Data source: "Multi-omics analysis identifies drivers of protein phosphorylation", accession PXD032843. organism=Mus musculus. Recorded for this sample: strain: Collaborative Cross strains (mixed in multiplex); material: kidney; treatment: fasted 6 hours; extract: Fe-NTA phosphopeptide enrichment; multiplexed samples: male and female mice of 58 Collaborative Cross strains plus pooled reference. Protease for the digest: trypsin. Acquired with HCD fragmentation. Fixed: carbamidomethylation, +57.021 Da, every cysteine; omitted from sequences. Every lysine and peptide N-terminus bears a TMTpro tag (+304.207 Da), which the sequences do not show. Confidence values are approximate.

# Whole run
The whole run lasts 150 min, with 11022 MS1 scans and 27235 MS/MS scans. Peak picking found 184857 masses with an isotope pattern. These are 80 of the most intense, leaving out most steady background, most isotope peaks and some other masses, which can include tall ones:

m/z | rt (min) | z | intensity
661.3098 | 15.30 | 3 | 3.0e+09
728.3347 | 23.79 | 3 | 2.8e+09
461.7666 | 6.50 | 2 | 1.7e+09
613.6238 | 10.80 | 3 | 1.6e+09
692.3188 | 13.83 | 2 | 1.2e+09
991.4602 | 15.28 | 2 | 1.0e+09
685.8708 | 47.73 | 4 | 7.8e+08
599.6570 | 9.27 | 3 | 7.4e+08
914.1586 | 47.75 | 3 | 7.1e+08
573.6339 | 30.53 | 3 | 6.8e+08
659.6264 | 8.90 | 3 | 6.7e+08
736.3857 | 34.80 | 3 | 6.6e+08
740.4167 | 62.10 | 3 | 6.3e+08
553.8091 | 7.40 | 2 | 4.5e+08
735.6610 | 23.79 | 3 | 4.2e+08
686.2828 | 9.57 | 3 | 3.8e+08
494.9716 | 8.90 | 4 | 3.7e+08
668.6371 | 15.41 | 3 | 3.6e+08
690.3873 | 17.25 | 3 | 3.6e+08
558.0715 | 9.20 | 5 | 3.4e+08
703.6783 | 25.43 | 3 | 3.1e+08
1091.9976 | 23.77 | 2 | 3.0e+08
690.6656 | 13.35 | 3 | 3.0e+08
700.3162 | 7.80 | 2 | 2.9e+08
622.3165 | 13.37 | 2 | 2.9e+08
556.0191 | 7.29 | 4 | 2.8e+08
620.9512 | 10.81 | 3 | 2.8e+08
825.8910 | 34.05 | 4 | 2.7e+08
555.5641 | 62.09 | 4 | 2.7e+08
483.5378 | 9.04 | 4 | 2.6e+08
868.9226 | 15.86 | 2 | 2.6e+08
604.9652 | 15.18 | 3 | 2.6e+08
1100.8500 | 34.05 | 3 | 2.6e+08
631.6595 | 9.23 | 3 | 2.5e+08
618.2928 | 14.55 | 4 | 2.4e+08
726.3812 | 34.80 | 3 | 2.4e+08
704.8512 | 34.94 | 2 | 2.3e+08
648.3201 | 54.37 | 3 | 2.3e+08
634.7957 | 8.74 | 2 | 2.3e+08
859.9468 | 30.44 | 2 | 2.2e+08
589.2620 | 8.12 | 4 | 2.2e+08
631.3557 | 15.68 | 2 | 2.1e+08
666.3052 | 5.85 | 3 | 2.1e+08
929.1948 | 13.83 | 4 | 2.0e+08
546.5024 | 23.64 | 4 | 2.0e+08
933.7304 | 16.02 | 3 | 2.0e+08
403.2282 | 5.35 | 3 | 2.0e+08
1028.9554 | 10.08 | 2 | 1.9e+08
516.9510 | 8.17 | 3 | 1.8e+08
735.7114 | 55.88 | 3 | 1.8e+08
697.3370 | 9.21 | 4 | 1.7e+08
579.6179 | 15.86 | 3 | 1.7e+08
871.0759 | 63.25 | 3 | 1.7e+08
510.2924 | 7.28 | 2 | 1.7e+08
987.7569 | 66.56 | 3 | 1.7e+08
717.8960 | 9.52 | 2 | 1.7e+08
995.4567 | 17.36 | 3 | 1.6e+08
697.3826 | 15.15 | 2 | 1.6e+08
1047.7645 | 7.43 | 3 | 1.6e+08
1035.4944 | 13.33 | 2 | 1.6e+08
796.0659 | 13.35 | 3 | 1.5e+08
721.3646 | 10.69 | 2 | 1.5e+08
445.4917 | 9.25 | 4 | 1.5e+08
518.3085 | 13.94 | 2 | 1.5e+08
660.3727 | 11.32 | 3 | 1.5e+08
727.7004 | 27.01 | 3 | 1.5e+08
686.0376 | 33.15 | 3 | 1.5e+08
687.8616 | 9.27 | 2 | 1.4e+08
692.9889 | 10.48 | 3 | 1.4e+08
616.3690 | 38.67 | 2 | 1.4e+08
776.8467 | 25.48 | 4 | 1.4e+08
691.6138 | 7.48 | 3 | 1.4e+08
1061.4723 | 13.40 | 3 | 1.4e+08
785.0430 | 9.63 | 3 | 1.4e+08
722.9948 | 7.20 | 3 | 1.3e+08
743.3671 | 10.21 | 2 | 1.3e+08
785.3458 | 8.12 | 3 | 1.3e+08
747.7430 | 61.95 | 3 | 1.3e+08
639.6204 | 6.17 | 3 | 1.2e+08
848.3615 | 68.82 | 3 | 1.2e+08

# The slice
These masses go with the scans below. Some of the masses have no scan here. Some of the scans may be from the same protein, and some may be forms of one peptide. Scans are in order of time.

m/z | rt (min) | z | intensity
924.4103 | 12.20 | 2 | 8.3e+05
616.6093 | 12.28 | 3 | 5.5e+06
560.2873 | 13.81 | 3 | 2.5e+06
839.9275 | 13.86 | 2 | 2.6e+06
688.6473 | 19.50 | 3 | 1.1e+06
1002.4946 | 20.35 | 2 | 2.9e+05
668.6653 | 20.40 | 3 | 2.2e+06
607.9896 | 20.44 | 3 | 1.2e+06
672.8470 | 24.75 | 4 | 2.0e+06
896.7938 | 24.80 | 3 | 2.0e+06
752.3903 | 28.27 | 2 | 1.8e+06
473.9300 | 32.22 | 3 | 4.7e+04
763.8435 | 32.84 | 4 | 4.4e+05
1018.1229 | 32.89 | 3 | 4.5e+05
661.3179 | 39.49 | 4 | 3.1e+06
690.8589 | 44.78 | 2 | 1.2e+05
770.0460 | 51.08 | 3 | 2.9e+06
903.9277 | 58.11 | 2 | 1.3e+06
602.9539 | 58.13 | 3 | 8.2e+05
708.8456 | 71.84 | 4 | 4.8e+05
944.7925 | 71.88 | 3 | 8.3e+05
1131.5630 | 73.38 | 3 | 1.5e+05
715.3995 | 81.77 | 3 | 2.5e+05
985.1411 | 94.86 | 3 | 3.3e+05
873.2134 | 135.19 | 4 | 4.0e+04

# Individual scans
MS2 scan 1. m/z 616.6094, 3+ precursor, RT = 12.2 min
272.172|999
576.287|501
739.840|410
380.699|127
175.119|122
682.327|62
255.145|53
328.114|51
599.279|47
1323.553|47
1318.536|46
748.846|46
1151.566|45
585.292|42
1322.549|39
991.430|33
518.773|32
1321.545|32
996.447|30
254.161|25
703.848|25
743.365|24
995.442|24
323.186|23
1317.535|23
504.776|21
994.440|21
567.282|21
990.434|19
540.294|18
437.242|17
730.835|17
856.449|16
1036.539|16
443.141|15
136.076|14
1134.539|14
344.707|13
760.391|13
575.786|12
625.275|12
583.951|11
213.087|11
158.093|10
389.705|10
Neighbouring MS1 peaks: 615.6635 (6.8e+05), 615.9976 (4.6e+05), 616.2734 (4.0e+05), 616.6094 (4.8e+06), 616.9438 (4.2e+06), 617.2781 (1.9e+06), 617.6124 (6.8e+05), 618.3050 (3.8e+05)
ID: S[+79.9663]RDDLYDPDDPR
Posterior probability: 99%
Peak assignments:
y1	175.119
y2	272.172
y5	599.279
b7^2	625.275
y1-NH3	158.093
y2-H2O	254.161
y2-NH3	255.145
b3-H3PO4^2	323.186
b4-H3PO4	760.391
b4-H3PO4^2	380.699
b5-H3PO4^2	437.242
b6-H3PO4	1036.539
b6-H3PO4^2	518.773
b7-H3PO4	1151.566
b7-H3PO4^2	576.287
b9-H3PO4^2	682.327
b10-H3PO4^2	739.840
prec-H3PO4^3	583.951
internal DP	213.087
internal DPD	328.114
internal DPDD	443.141
Y immonium	136.076

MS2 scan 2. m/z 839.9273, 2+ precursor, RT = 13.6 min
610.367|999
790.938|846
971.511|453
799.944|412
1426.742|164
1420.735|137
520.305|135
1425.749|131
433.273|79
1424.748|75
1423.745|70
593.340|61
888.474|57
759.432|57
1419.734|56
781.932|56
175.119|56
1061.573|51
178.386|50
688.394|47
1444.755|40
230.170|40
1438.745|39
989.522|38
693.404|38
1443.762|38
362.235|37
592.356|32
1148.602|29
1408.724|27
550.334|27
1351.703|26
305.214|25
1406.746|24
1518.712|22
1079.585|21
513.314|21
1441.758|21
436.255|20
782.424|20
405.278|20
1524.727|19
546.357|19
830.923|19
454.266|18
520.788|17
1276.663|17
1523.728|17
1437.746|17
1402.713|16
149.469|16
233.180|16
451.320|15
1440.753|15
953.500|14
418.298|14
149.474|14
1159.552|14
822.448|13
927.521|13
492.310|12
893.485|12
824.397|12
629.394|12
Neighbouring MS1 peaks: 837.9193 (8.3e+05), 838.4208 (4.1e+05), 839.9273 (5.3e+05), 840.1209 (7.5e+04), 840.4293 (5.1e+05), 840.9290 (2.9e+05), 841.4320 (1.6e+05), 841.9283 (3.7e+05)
ID: GASPAAET[+79.9663]PPLQR
Posterior probability: 99%
Peak assignments:
y1	175.119
y4	513.314
y5	610.367
y10	1159.552
b1	362.235
b2	433.273
b3	520.305
b5	688.394
b6	759.432
b7	888.474
y5-NH3	593.340
y6-H3PO4	693.404
y7-H3PO4	822.448
y8-H3PO4	893.485
y10-H3PO4	1061.573
y11-H3PO4	1148.602
b8-H3PO4	971.511
b12-H3PO4	1406.746
a2	405.278
a3	492.310
prec-H3PO4^2	790.938
prec-H2O^2	830.923
internal PPLQ	436.255
intact tag	305.214

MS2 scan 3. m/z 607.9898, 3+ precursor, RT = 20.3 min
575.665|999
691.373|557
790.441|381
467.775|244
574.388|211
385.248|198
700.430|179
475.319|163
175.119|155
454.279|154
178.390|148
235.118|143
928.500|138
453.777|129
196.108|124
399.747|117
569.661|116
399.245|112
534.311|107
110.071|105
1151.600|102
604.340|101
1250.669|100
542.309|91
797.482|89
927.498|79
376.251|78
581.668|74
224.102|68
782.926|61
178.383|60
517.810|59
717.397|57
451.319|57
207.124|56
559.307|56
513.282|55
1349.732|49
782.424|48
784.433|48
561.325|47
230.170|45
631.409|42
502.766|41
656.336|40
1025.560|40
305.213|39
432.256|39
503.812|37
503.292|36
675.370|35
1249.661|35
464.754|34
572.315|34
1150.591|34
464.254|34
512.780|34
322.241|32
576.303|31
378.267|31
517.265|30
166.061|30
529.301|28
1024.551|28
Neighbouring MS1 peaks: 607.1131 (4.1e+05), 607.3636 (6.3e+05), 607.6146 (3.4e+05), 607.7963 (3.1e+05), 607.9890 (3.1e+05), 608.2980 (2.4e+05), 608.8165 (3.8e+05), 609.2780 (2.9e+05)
ID: AVVGS[+79.9663]PHVSTASAVR
Posterior probability: 99%
Peak assignments:
y1	175.119
y4	432.256
y5	503.292
y6	604.340
y7	691.373
y8	790.441
y9	927.498
y9^2	464.254
y10	1024.551
y10^2	512.780
b1	376.251
b2	475.319
b3	574.388
b4	631.409
y12-H3PO4	1150.591
y13-H3PO4	1249.661
b5-H3PO4	700.430
b6-H3PO4	797.482
b7-H3PO4^2	467.775
H immonium	110.071
intact tag	305.213
y9^2 13C	464.754

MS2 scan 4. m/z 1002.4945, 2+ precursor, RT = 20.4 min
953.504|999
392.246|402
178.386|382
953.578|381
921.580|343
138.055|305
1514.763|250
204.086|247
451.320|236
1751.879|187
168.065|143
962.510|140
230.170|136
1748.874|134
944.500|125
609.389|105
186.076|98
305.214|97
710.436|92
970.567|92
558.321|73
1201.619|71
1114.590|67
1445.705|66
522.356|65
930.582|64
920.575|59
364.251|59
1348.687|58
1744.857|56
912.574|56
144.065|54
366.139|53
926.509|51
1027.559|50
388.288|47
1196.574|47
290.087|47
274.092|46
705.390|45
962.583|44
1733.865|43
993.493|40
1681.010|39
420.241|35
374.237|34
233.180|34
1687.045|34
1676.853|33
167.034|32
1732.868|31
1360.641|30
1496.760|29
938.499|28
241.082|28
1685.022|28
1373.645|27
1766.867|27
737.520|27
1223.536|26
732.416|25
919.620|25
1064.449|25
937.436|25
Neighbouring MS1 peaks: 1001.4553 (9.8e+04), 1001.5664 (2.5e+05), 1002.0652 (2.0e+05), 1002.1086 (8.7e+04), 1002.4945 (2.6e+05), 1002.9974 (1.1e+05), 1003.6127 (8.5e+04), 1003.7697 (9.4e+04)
ID: SPS[+79.9663]FSSTSETSAK
Posterior probability: 98%
Peak assignments:
y1	451.320
y2	522.356
y3	609.389
y4	710.436
y6	926.509
y7	1027.559
y8	1114.590
y9	1201.619
y10	1348.687
b1	392.246
y12-H3PO4	1514.763
b3-H3PO4	558.321
b4-H3PO4	705.390
b9-H3PO4	1196.574
a1	364.251
prec-H3PO4^2	953.504
prec-H2O^2	993.493
intact tag	305.214

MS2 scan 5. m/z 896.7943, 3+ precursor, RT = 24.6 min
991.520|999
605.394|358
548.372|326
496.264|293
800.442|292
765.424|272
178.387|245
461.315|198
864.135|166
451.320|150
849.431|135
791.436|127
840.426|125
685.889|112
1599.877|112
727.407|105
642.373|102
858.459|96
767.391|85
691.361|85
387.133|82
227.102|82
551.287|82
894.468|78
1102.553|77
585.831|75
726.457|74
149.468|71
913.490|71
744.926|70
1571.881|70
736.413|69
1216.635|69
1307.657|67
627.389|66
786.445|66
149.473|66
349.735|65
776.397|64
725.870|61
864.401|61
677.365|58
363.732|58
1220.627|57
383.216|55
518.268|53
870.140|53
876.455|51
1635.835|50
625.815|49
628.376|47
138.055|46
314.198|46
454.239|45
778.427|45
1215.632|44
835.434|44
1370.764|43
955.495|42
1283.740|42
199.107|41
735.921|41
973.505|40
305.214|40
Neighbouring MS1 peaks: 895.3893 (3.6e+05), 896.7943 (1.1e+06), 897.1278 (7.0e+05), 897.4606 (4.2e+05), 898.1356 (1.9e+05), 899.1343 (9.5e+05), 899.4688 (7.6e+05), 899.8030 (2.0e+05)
ID: RPS[+79.9663]VTQGTGLSTQPECGPK
Posterior probability: 98%
Peak assignments:
y1	451.320
y2	548.372
y3	605.394
y4	765.424
y4^2	383.216
y5	894.468
y6	991.520
y6^2	496.264
y8	1220.627
y9	1307.657
y13	1635.835
b1	461.315
b10^2	691.361
b13^2	849.431
y5-H2O	876.455
y6-H2O	973.505
y7-NH3	1102.553
y7-H2O^2	551.287
b3-H3PO4	627.389
b3-H3PO4^2	314.198
b4-H3PO4	726.457
b4-H3PO4^2	363.732
b5-H2O^2	454.239
b6-H2O^2	518.268
b9-H3PO4^2	585.831
b9-H2O^2	625.815
b10-H3PO4	1283.740
b10-H3PO4^2	642.373
b11-H3PO4	1370.764
b11-H3PO4^2	685.889
b11-H2O^2	725.870
b12-H3PO4^2	736.413
b12-H2O^2	776.397
b13-H3PO4	1599.877
b13-H3PO4^2	800.442
b13-H2O^2	840.426
b15-H3PO4^2	913.490
prec-H3PO4^3	864.135
internal PE-CO	199.107
internal PE	227.102
internal PEC	387.133
intact tag	305.214

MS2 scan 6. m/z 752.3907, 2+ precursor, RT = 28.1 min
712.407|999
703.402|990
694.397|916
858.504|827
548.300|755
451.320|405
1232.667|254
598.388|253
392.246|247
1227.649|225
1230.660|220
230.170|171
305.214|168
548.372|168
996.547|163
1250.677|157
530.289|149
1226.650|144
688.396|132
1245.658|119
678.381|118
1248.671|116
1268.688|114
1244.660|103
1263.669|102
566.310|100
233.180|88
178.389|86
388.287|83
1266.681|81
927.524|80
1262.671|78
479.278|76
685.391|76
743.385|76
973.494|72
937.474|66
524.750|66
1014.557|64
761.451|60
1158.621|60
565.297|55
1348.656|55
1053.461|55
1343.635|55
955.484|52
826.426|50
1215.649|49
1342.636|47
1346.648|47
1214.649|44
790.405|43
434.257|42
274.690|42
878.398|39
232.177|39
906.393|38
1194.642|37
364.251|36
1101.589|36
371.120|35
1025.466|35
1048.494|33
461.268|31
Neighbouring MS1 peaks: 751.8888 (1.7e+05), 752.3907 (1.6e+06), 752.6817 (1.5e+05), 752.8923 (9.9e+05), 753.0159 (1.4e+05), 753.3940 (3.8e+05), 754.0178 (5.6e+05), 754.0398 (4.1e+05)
ID: SSS[+79.9663]PYFK
Posterior probability: 99%
Peak assignments:
y1	451.320
y2	598.388
y3	761.451
y4	858.504
b1	392.246
b2	479.278
b5	906.393
b6	1053.461
y5-H3PO4	927.524
y6-H3PO4	1014.557
b2-H2O	461.268
b3-H3PO4	548.300
b6-H3PO4	955.484
a1	364.251
a5	878.398
a6	1025.466
prec-H3PO4^2	703.402
prec-H2O^2	743.385
intact tag	305.214

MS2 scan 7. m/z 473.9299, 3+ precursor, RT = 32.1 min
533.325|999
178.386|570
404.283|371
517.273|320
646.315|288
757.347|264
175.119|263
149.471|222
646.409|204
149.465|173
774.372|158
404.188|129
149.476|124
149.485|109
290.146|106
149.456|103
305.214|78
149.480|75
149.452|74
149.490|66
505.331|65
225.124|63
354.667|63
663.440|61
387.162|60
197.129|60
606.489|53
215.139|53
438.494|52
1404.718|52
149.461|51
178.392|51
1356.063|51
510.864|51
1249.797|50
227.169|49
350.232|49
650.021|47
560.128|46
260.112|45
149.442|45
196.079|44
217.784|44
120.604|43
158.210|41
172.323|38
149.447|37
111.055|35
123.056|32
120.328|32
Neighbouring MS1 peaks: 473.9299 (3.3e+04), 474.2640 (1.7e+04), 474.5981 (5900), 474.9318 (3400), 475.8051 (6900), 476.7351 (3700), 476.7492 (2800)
ID: VELQELNDR
Posterior probability: 99%
Peak assignments:
y1	175.119
y2	290.146
y3	404.188
y4	517.273
y5	646.315
y6	774.372
b1	404.283
b2	533.325
b3	646.409
y3-NH3	387.162
y6-NH3	757.347
a2	505.331
intact tag	305.214

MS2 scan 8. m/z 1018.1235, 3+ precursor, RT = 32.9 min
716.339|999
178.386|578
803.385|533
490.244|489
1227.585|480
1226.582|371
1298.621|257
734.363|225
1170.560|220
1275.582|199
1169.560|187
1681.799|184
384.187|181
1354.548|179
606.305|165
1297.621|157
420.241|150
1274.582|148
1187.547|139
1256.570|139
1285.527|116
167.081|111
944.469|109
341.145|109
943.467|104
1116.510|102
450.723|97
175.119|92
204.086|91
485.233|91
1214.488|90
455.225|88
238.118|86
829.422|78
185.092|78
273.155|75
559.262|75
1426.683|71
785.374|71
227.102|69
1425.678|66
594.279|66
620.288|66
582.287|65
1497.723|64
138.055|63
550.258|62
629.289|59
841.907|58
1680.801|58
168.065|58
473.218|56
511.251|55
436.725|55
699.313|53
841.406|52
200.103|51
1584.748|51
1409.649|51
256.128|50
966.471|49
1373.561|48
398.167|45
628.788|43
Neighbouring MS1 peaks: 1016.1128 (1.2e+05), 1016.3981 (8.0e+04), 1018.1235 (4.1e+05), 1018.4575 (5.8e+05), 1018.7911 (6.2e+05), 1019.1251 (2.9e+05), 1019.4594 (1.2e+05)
ID: DGEQS[+79.9663]PSEASPSAQAGPENIPEPMSR
Posterior probability: 99%
Peak assignments:
y1	175.119
y4	490.244
y6	716.339
y7	829.422
y8	943.467
y10	1169.560
y11	1226.582
y12	1297.621
y13	1425.678
y16	1680.801
b1	420.241
b3	606.305
b4	734.363
b8	1214.488
b9	1285.527
y4-NH3	473.218
y6-NH3	699.313
b5-H3PO4	803.385
b8-H3PO4	1116.510
b9-H3PO4	1187.547
b10-H3PO4	1274.582
b10-H2O	1354.548
internal PS-H2O	167.081
internal PS	185.092
internal AQ	200.103
internal PE	227.102
internal ASP-H2O	238.118
internal ASP	256.128
internal PEN	341.145
internal PSAQ	384.187
internal GPEN	398.167
internal PSAQA	455.225
y8 13C	944.469
y10 13C	1170.560
y11 13C	1227.585
b10-H3PO4 13C	1275.582
y13 13C	1426.683

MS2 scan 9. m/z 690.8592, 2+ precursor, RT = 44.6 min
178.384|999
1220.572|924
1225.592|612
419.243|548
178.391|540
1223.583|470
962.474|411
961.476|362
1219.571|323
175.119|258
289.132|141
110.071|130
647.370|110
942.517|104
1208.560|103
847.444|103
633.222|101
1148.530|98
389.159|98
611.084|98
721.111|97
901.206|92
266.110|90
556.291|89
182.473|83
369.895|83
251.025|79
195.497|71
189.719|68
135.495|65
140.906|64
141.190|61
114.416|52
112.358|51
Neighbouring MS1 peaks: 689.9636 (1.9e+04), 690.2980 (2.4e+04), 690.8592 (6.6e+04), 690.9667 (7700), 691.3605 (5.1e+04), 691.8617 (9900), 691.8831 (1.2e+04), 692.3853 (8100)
ID: DNLAEDIMR
Posterior probability: 90%
Peak assignments:
y1	175.119
y3	419.243
y8	961.476
b3	647.370
b5	847.444
b6	962.474
y2-NH3	289.132

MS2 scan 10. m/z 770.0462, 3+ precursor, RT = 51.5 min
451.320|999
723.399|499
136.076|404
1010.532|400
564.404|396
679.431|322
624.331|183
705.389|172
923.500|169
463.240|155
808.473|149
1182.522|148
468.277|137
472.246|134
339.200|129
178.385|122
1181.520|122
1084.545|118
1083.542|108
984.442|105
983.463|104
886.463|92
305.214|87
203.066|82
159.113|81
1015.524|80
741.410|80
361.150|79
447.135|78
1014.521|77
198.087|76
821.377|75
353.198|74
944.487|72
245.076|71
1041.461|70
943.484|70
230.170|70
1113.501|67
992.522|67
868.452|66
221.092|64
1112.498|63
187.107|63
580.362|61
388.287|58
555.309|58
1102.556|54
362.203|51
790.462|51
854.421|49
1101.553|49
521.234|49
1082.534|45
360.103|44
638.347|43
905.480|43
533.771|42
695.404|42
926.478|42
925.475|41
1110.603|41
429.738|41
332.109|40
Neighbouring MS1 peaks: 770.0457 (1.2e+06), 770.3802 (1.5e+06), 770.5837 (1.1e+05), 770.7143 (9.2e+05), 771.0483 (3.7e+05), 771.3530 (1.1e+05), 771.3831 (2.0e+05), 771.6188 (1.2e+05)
ID: YSS[+79.9663]VYGASVSDEDLK
Posterior probability: 95%
Next best: YS[+79.9663]SVYGASVSDEDLK (prob. 5%)
Peak assignments under the best match:
y1	451.320
y2	564.404
y3	679.431
y4	808.473
y5	923.500
y6	1010.532
b1	468.277
b2	555.309
b4	821.377
b5	984.442
b6	1041.461
b7	1112.498
y4-H2O	790.462
y6-H2O	992.522
b3-H3PO4	624.331
b4-H3PO4	723.399
b5-H3PO4	886.463
b6-H3PO4	943.484
b7-H3PO4	1014.521
b8-H3PO4	1101.553
b8-H2O	1181.520
internal SV-CO	159.113
internal SV	187.107
internal SD	203.066
internal YG	221.092
internal DE	245.076
internal SDE	332.109
internal DED	360.103
internal SDED	447.135
Y immonium	136.076
intact tag	305.214
b6-H3PO4 13C	944.487
b7-H3PO4 13C	1015.524
b8-H3PO4 13C	1102.556
b7 13C	1113.501
b8-H2O 13C	1182.522

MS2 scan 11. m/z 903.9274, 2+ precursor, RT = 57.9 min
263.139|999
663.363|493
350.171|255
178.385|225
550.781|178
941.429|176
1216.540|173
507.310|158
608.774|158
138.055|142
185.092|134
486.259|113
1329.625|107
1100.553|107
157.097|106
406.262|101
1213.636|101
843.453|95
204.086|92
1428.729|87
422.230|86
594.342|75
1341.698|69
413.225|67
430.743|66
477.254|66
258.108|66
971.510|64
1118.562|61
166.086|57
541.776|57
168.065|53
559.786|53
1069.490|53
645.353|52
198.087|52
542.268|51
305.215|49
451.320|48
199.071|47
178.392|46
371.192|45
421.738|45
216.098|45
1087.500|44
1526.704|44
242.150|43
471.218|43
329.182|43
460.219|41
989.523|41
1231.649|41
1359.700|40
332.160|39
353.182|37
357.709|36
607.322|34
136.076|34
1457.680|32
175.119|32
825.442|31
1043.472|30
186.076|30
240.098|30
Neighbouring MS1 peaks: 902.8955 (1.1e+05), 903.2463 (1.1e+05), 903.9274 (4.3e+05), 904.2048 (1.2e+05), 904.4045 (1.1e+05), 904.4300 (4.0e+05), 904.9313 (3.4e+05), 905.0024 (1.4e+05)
ID: TTSS[+79.9663]PTQELQSPF
Posterior probability: 98%
Peak assignments:
y1	166.086
y2	263.139
y3	350.171
b1	406.262
b2	507.310
b3	594.342
b7	1087.500
b8	1216.540
b9	1329.625
b10	1457.680
y3-H2O	332.160
y4-H2O	460.219
b4-H3PO4	663.363
b6-H2O	941.429
b7-H3PO4	989.523
b7-H2O	1069.490
b8-H3PO4	1118.562
b9-H3PO4	1231.649
b10-H3PO4	1359.700
b11-H2O	1526.704
internal SP-CO	157.097
internal SP	185.092
internal QS-H2O	198.087
internal QS	216.098
internal QE-H2O	240.098
internal LQ	242.150
internal QE	258.108
internal LQS	329.182
internal QEL-H2O	353.182
internal QEL	371.192
intact tag	305.215

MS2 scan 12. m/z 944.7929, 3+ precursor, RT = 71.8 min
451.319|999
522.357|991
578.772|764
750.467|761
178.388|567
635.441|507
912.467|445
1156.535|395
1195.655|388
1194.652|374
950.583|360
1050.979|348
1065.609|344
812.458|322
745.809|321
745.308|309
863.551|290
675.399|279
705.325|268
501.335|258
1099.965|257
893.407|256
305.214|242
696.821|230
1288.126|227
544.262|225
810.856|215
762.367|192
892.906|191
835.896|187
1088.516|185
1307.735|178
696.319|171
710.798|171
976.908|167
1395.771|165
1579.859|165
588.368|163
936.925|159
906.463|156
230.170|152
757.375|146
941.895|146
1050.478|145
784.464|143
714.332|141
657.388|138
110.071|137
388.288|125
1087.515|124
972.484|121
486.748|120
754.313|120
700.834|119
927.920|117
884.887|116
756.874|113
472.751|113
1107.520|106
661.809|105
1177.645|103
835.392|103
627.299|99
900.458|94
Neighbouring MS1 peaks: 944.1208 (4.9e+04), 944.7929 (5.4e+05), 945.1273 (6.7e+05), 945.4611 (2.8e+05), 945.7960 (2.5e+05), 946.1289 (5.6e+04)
ID: PVSSHCDS[+79.9663]PSSIEDSLDLAK
Posterior probability: 99%
Peak assignments:
y1	451.319
y2	522.357
y3	635.441
y4	750.467
y5	863.551
y6	950.583
y7	1065.609
y8	1194.652
y9	1307.735
b2	501.335
b3	588.368
b4	675.399
b5	812.458
b6	972.484
b6^2	486.748
b7	1087.515
b7^2	544.262
b14^2	941.895
b4-H2O	657.388
b8-H3PO4	1156.535
b8-H3PO4^2	578.772
b9-H3PO4^2	627.299
b10-H2O^2	710.798
b11-H3PO4^2	714.332
b11-H2O^2	754.313
b12-H2O^2	810.856
b13-H3PO4^2	835.392
b14-H3PO4^2	892.906
b17-H3PO4^2	1050.478
a5	784.464
H immonium	110.071
intact tag	305.214
b13-H3PO4^2 13C	835.896
b14-H3PO4^2 13C	893.407
b17-H3PO4^2 13C	1050.979
y8 13C	1195.655

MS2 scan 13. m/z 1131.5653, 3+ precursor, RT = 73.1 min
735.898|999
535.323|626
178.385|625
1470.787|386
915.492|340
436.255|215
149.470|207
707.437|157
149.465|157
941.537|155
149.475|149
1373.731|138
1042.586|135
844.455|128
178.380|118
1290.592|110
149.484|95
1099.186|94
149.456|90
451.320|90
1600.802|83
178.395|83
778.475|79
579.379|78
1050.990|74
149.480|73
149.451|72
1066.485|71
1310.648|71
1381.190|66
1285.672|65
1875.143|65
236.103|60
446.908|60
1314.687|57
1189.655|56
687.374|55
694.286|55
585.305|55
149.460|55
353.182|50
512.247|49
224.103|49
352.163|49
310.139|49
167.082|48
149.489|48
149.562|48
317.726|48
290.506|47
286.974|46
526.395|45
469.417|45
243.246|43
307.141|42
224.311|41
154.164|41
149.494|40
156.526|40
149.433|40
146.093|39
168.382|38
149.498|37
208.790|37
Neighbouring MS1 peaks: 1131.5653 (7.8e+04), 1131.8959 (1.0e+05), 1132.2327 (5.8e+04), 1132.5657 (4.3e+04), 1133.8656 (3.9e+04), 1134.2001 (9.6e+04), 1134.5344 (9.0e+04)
ID: MVPPDAPSSVSTGS[+79.9663]PQPPSFTYAQQK
Posterior probability: 65%
Next best: MVPPDAPSSVS[+79.9663]TGSPQPPSFTYAQQK (prob. 10%); MVPPDAPSSVST[+79.9663]GSPQPPSFTYAQQK (prob. 5%); MVPPDAPS[+79.9663]SVSTGSPQPPSFTYAQQK (prob. 5%)
Peak assignments under the best match:
y1	451.320
y2	579.379
y3	707.437
y4	778.475
y5	941.537
y6	1042.586
y7	1189.655
y9	1373.731
y9^2	687.374
y10	1470.787
y10^2	735.898
b1	436.255
b2	535.323
b5	844.455
b6	915.492
b10	1285.672
internal PPD	310.139

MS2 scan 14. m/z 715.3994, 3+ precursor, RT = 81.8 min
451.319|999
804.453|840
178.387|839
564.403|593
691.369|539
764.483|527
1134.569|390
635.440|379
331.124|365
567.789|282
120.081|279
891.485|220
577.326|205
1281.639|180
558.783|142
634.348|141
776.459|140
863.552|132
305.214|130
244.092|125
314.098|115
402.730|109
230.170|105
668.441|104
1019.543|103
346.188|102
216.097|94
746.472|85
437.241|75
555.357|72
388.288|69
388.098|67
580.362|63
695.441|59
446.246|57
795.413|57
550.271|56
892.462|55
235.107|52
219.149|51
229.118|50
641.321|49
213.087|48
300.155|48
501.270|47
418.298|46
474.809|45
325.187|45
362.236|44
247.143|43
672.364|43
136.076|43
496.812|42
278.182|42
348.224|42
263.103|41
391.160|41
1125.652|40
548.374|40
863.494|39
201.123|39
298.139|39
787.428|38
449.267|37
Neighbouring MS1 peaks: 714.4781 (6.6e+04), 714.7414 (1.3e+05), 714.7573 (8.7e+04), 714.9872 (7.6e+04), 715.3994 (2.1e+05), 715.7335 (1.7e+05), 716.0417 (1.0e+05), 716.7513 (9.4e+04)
ID: GSQGGLSQDFVEALK
Posterior probability: 99%
Peak assignments:
y1	451.319
y2	564.403
y3	635.440
y4	764.483
y5	863.552
y7	1125.652
b1	362.236
b2	449.267
b3	577.326
b4	634.348
b5	691.369
b6	804.453
b7	891.485
b8	1019.543
b9	1134.569
b10	1281.639
y4-H2O	746.472
y6-H2O^2	496.812
b6-NH3	787.428
a6	776.459
a7	863.494
internal LS	201.123
internal SQ	216.097
internal FV-CO	219.149
internal VE	229.118
internal DF-CO	235.107
internal QD	244.092
internal FV	247.143
internal DF	263.103
internal VEA	300.155
internal SQD	331.124
internal QDF	391.160
F immonium	120.081
intact tag	305.214

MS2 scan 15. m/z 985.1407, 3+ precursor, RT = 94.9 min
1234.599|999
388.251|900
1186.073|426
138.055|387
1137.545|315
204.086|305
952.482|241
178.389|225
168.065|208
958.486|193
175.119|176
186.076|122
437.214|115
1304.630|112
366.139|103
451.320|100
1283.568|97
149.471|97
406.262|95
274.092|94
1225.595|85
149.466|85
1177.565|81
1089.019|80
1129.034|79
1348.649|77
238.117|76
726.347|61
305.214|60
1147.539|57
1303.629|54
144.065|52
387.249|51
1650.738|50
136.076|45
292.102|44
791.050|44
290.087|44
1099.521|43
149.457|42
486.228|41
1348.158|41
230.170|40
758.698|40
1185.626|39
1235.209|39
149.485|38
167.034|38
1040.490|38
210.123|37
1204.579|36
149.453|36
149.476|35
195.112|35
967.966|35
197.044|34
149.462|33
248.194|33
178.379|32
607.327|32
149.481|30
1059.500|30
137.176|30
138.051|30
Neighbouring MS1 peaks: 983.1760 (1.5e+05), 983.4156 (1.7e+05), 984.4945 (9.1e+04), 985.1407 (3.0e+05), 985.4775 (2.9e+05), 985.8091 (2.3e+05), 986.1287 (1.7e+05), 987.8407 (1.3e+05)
ID: T[+79.9663]PPPPPAMIPMRPPYGYPGDFDR
Posterior probability: 90%
Peak assignments:
y1	175.119
y3	437.214
y11	1283.568
y18^2	1040.490
y19^2	1089.019
y20^2	1137.545
y20^3	758.698
y21^2	1186.073
y21^3	791.050
y22^2	1234.599
b1	486.228
y14-NH3	1650.738
y20-NH3^2	1129.034
y21-NH3^2	1177.565
y22-H2O^2	1225.595
prec-H3PO4^3	952.482
internal PPPAMI	607.327
Y immonium	136.076
intact tag	305.214

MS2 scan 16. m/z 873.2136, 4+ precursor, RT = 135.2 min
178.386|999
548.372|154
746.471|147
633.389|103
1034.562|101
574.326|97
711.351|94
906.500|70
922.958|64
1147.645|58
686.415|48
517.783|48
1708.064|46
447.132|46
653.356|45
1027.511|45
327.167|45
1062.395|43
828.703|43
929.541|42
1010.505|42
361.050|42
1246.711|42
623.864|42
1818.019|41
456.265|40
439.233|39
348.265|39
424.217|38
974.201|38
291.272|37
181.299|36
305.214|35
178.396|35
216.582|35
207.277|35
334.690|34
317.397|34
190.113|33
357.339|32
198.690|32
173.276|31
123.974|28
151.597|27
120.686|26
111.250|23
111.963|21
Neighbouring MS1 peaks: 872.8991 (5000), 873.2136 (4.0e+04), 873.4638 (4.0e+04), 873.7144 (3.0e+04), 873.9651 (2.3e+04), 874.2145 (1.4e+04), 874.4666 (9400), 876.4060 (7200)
ID: ASAVLCQIVASIQPPQTPPEAPQSS[+79.9663]PK
Posterior probability: 70%
Next best: ASAVLCQIVASIQPPQTPPEAPQS[+79.9663]SPK (prob. 20%)
Peak assignments under the best match:
y2	548.372
y6	1027.511
y10^2	711.351
y14^2	922.958
b4	633.389
b5	746.471
b6	906.500
b7	1034.562
b8	1147.645
b9	1246.711
y6-H3PO4	929.541
internal PQT	327.167
internal PPQT	424.217
intact tag	305.214

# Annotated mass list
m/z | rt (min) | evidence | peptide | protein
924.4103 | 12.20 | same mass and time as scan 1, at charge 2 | S[+79.9663]RDDLYDPDDPR | Lsr
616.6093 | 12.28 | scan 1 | S[+79.9663]RDDLYDPDDPR | Lsr
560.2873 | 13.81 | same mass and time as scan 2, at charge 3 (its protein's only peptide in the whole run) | GASPAAET[+79.9663]PPLQR | Eps8l1 (rests on one peptide)
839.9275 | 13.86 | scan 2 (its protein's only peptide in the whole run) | GASPAAET[+79.9663]PPLQR | Eps8l1 (rests on one peptide)
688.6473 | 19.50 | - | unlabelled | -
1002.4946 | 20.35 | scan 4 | SPS[+79.9663]FSSTSETSAK | Trappc12
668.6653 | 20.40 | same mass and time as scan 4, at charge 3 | SPS[+79.9663]FSSTSETSAK | Trappc12
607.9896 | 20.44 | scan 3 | AVVGS[+79.9663]PHVSTASAVR | Ldhd
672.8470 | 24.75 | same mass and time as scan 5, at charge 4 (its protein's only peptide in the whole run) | RPS[+79.9663]VTQGTGLSTQPECGPK | Gba2 (rests on one peptide)
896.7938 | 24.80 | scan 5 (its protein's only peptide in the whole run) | RPS[+79.9663]VTQGTGLSTQPECGPK | Gba2 (rests on one peptide)
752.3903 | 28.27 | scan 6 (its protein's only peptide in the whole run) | SSS[+79.9663]PYFK | Klhl38 (or a close relative) (rests on one peptide)
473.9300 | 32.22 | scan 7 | VELQELNDR | Vim (or a close relative)
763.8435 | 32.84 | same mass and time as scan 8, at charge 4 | DGEQS[+79.9663]PSEASPSAQAGPENIPEPMSR | Trappc12
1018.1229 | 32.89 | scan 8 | DGEQS[+79.9663]PSEASPSAQAGPENIPEPMSR | Trappc12
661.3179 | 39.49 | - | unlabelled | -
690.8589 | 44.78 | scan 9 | DNLAEDIMR | Vim
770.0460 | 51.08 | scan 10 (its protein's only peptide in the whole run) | YSS[+79.9663]VYGASVSDEDLK (site uncertain) | Chchd3 (rests on one peptide)
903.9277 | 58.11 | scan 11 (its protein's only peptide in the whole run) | TTSS[+79.9663]PTQELQSPF | Znf185 (rests on one peptide)
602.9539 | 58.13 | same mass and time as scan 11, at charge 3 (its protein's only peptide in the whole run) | TTSS[+79.9663]PTQELQSPF | Znf185 (rests on one peptide)
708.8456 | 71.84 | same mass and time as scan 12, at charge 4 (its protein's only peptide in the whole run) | PVSSHCDS[+79.9663]PSSIEDSLDLAK | Znf185 (rests on one peptide)
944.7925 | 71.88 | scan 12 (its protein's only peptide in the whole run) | PVSSHCDS[+79.9663]PSSIEDSLDLAK | Znf185 (rests on one peptide)
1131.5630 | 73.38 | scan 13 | MVPPDAPSSVSTGS[+79.9663]PQPPSFTYAQQK (site uncertain) | Zyx
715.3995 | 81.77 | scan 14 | GSQGGLSQDFVEALK | Ldhd
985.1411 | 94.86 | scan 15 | T[+79.9663]PPPPPAMIPMRPPYGYPGDFDR | Lsr
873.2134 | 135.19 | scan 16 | ASAVLCQIVASIQPPQTPPEAPQSS[+79.9663]PK (site uncertain) | Peak1

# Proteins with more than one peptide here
- Scans 1 and 15: 2 peptides of Lipolysis-stimulated lipoprotein receptor (Lsr, Q99KG5). These scans cover residues 283-305 and 473-484 of its 594 residues.
- Scans 3 and 14: 2 peptides of Probable D-lactate dehydrogenase, mitochondrial (Ldhd, Q7TNG8). These scans cover residues 22-51 of its 484 residues.
- Scans 4 and 8: 2 peptides of Trafficking protein particle complex subunit 12 (Trappc12, Q8K2L8). These scans cover residues 6-31 and 232-244 of its 797 residues.
- Scans 7 and 9: 2 peptides of Vimentin (Vim, P20152). These scans cover residues 105-113 and 176-184 of its 466 residues. 1 of the peptides could also come from a close relative.
- Scans 11 and 12: 2 peptides of Zinc finger protein 185 (Znf185, Q62394). These scans cover residues 63-75 and 256-275 of its 352 residues.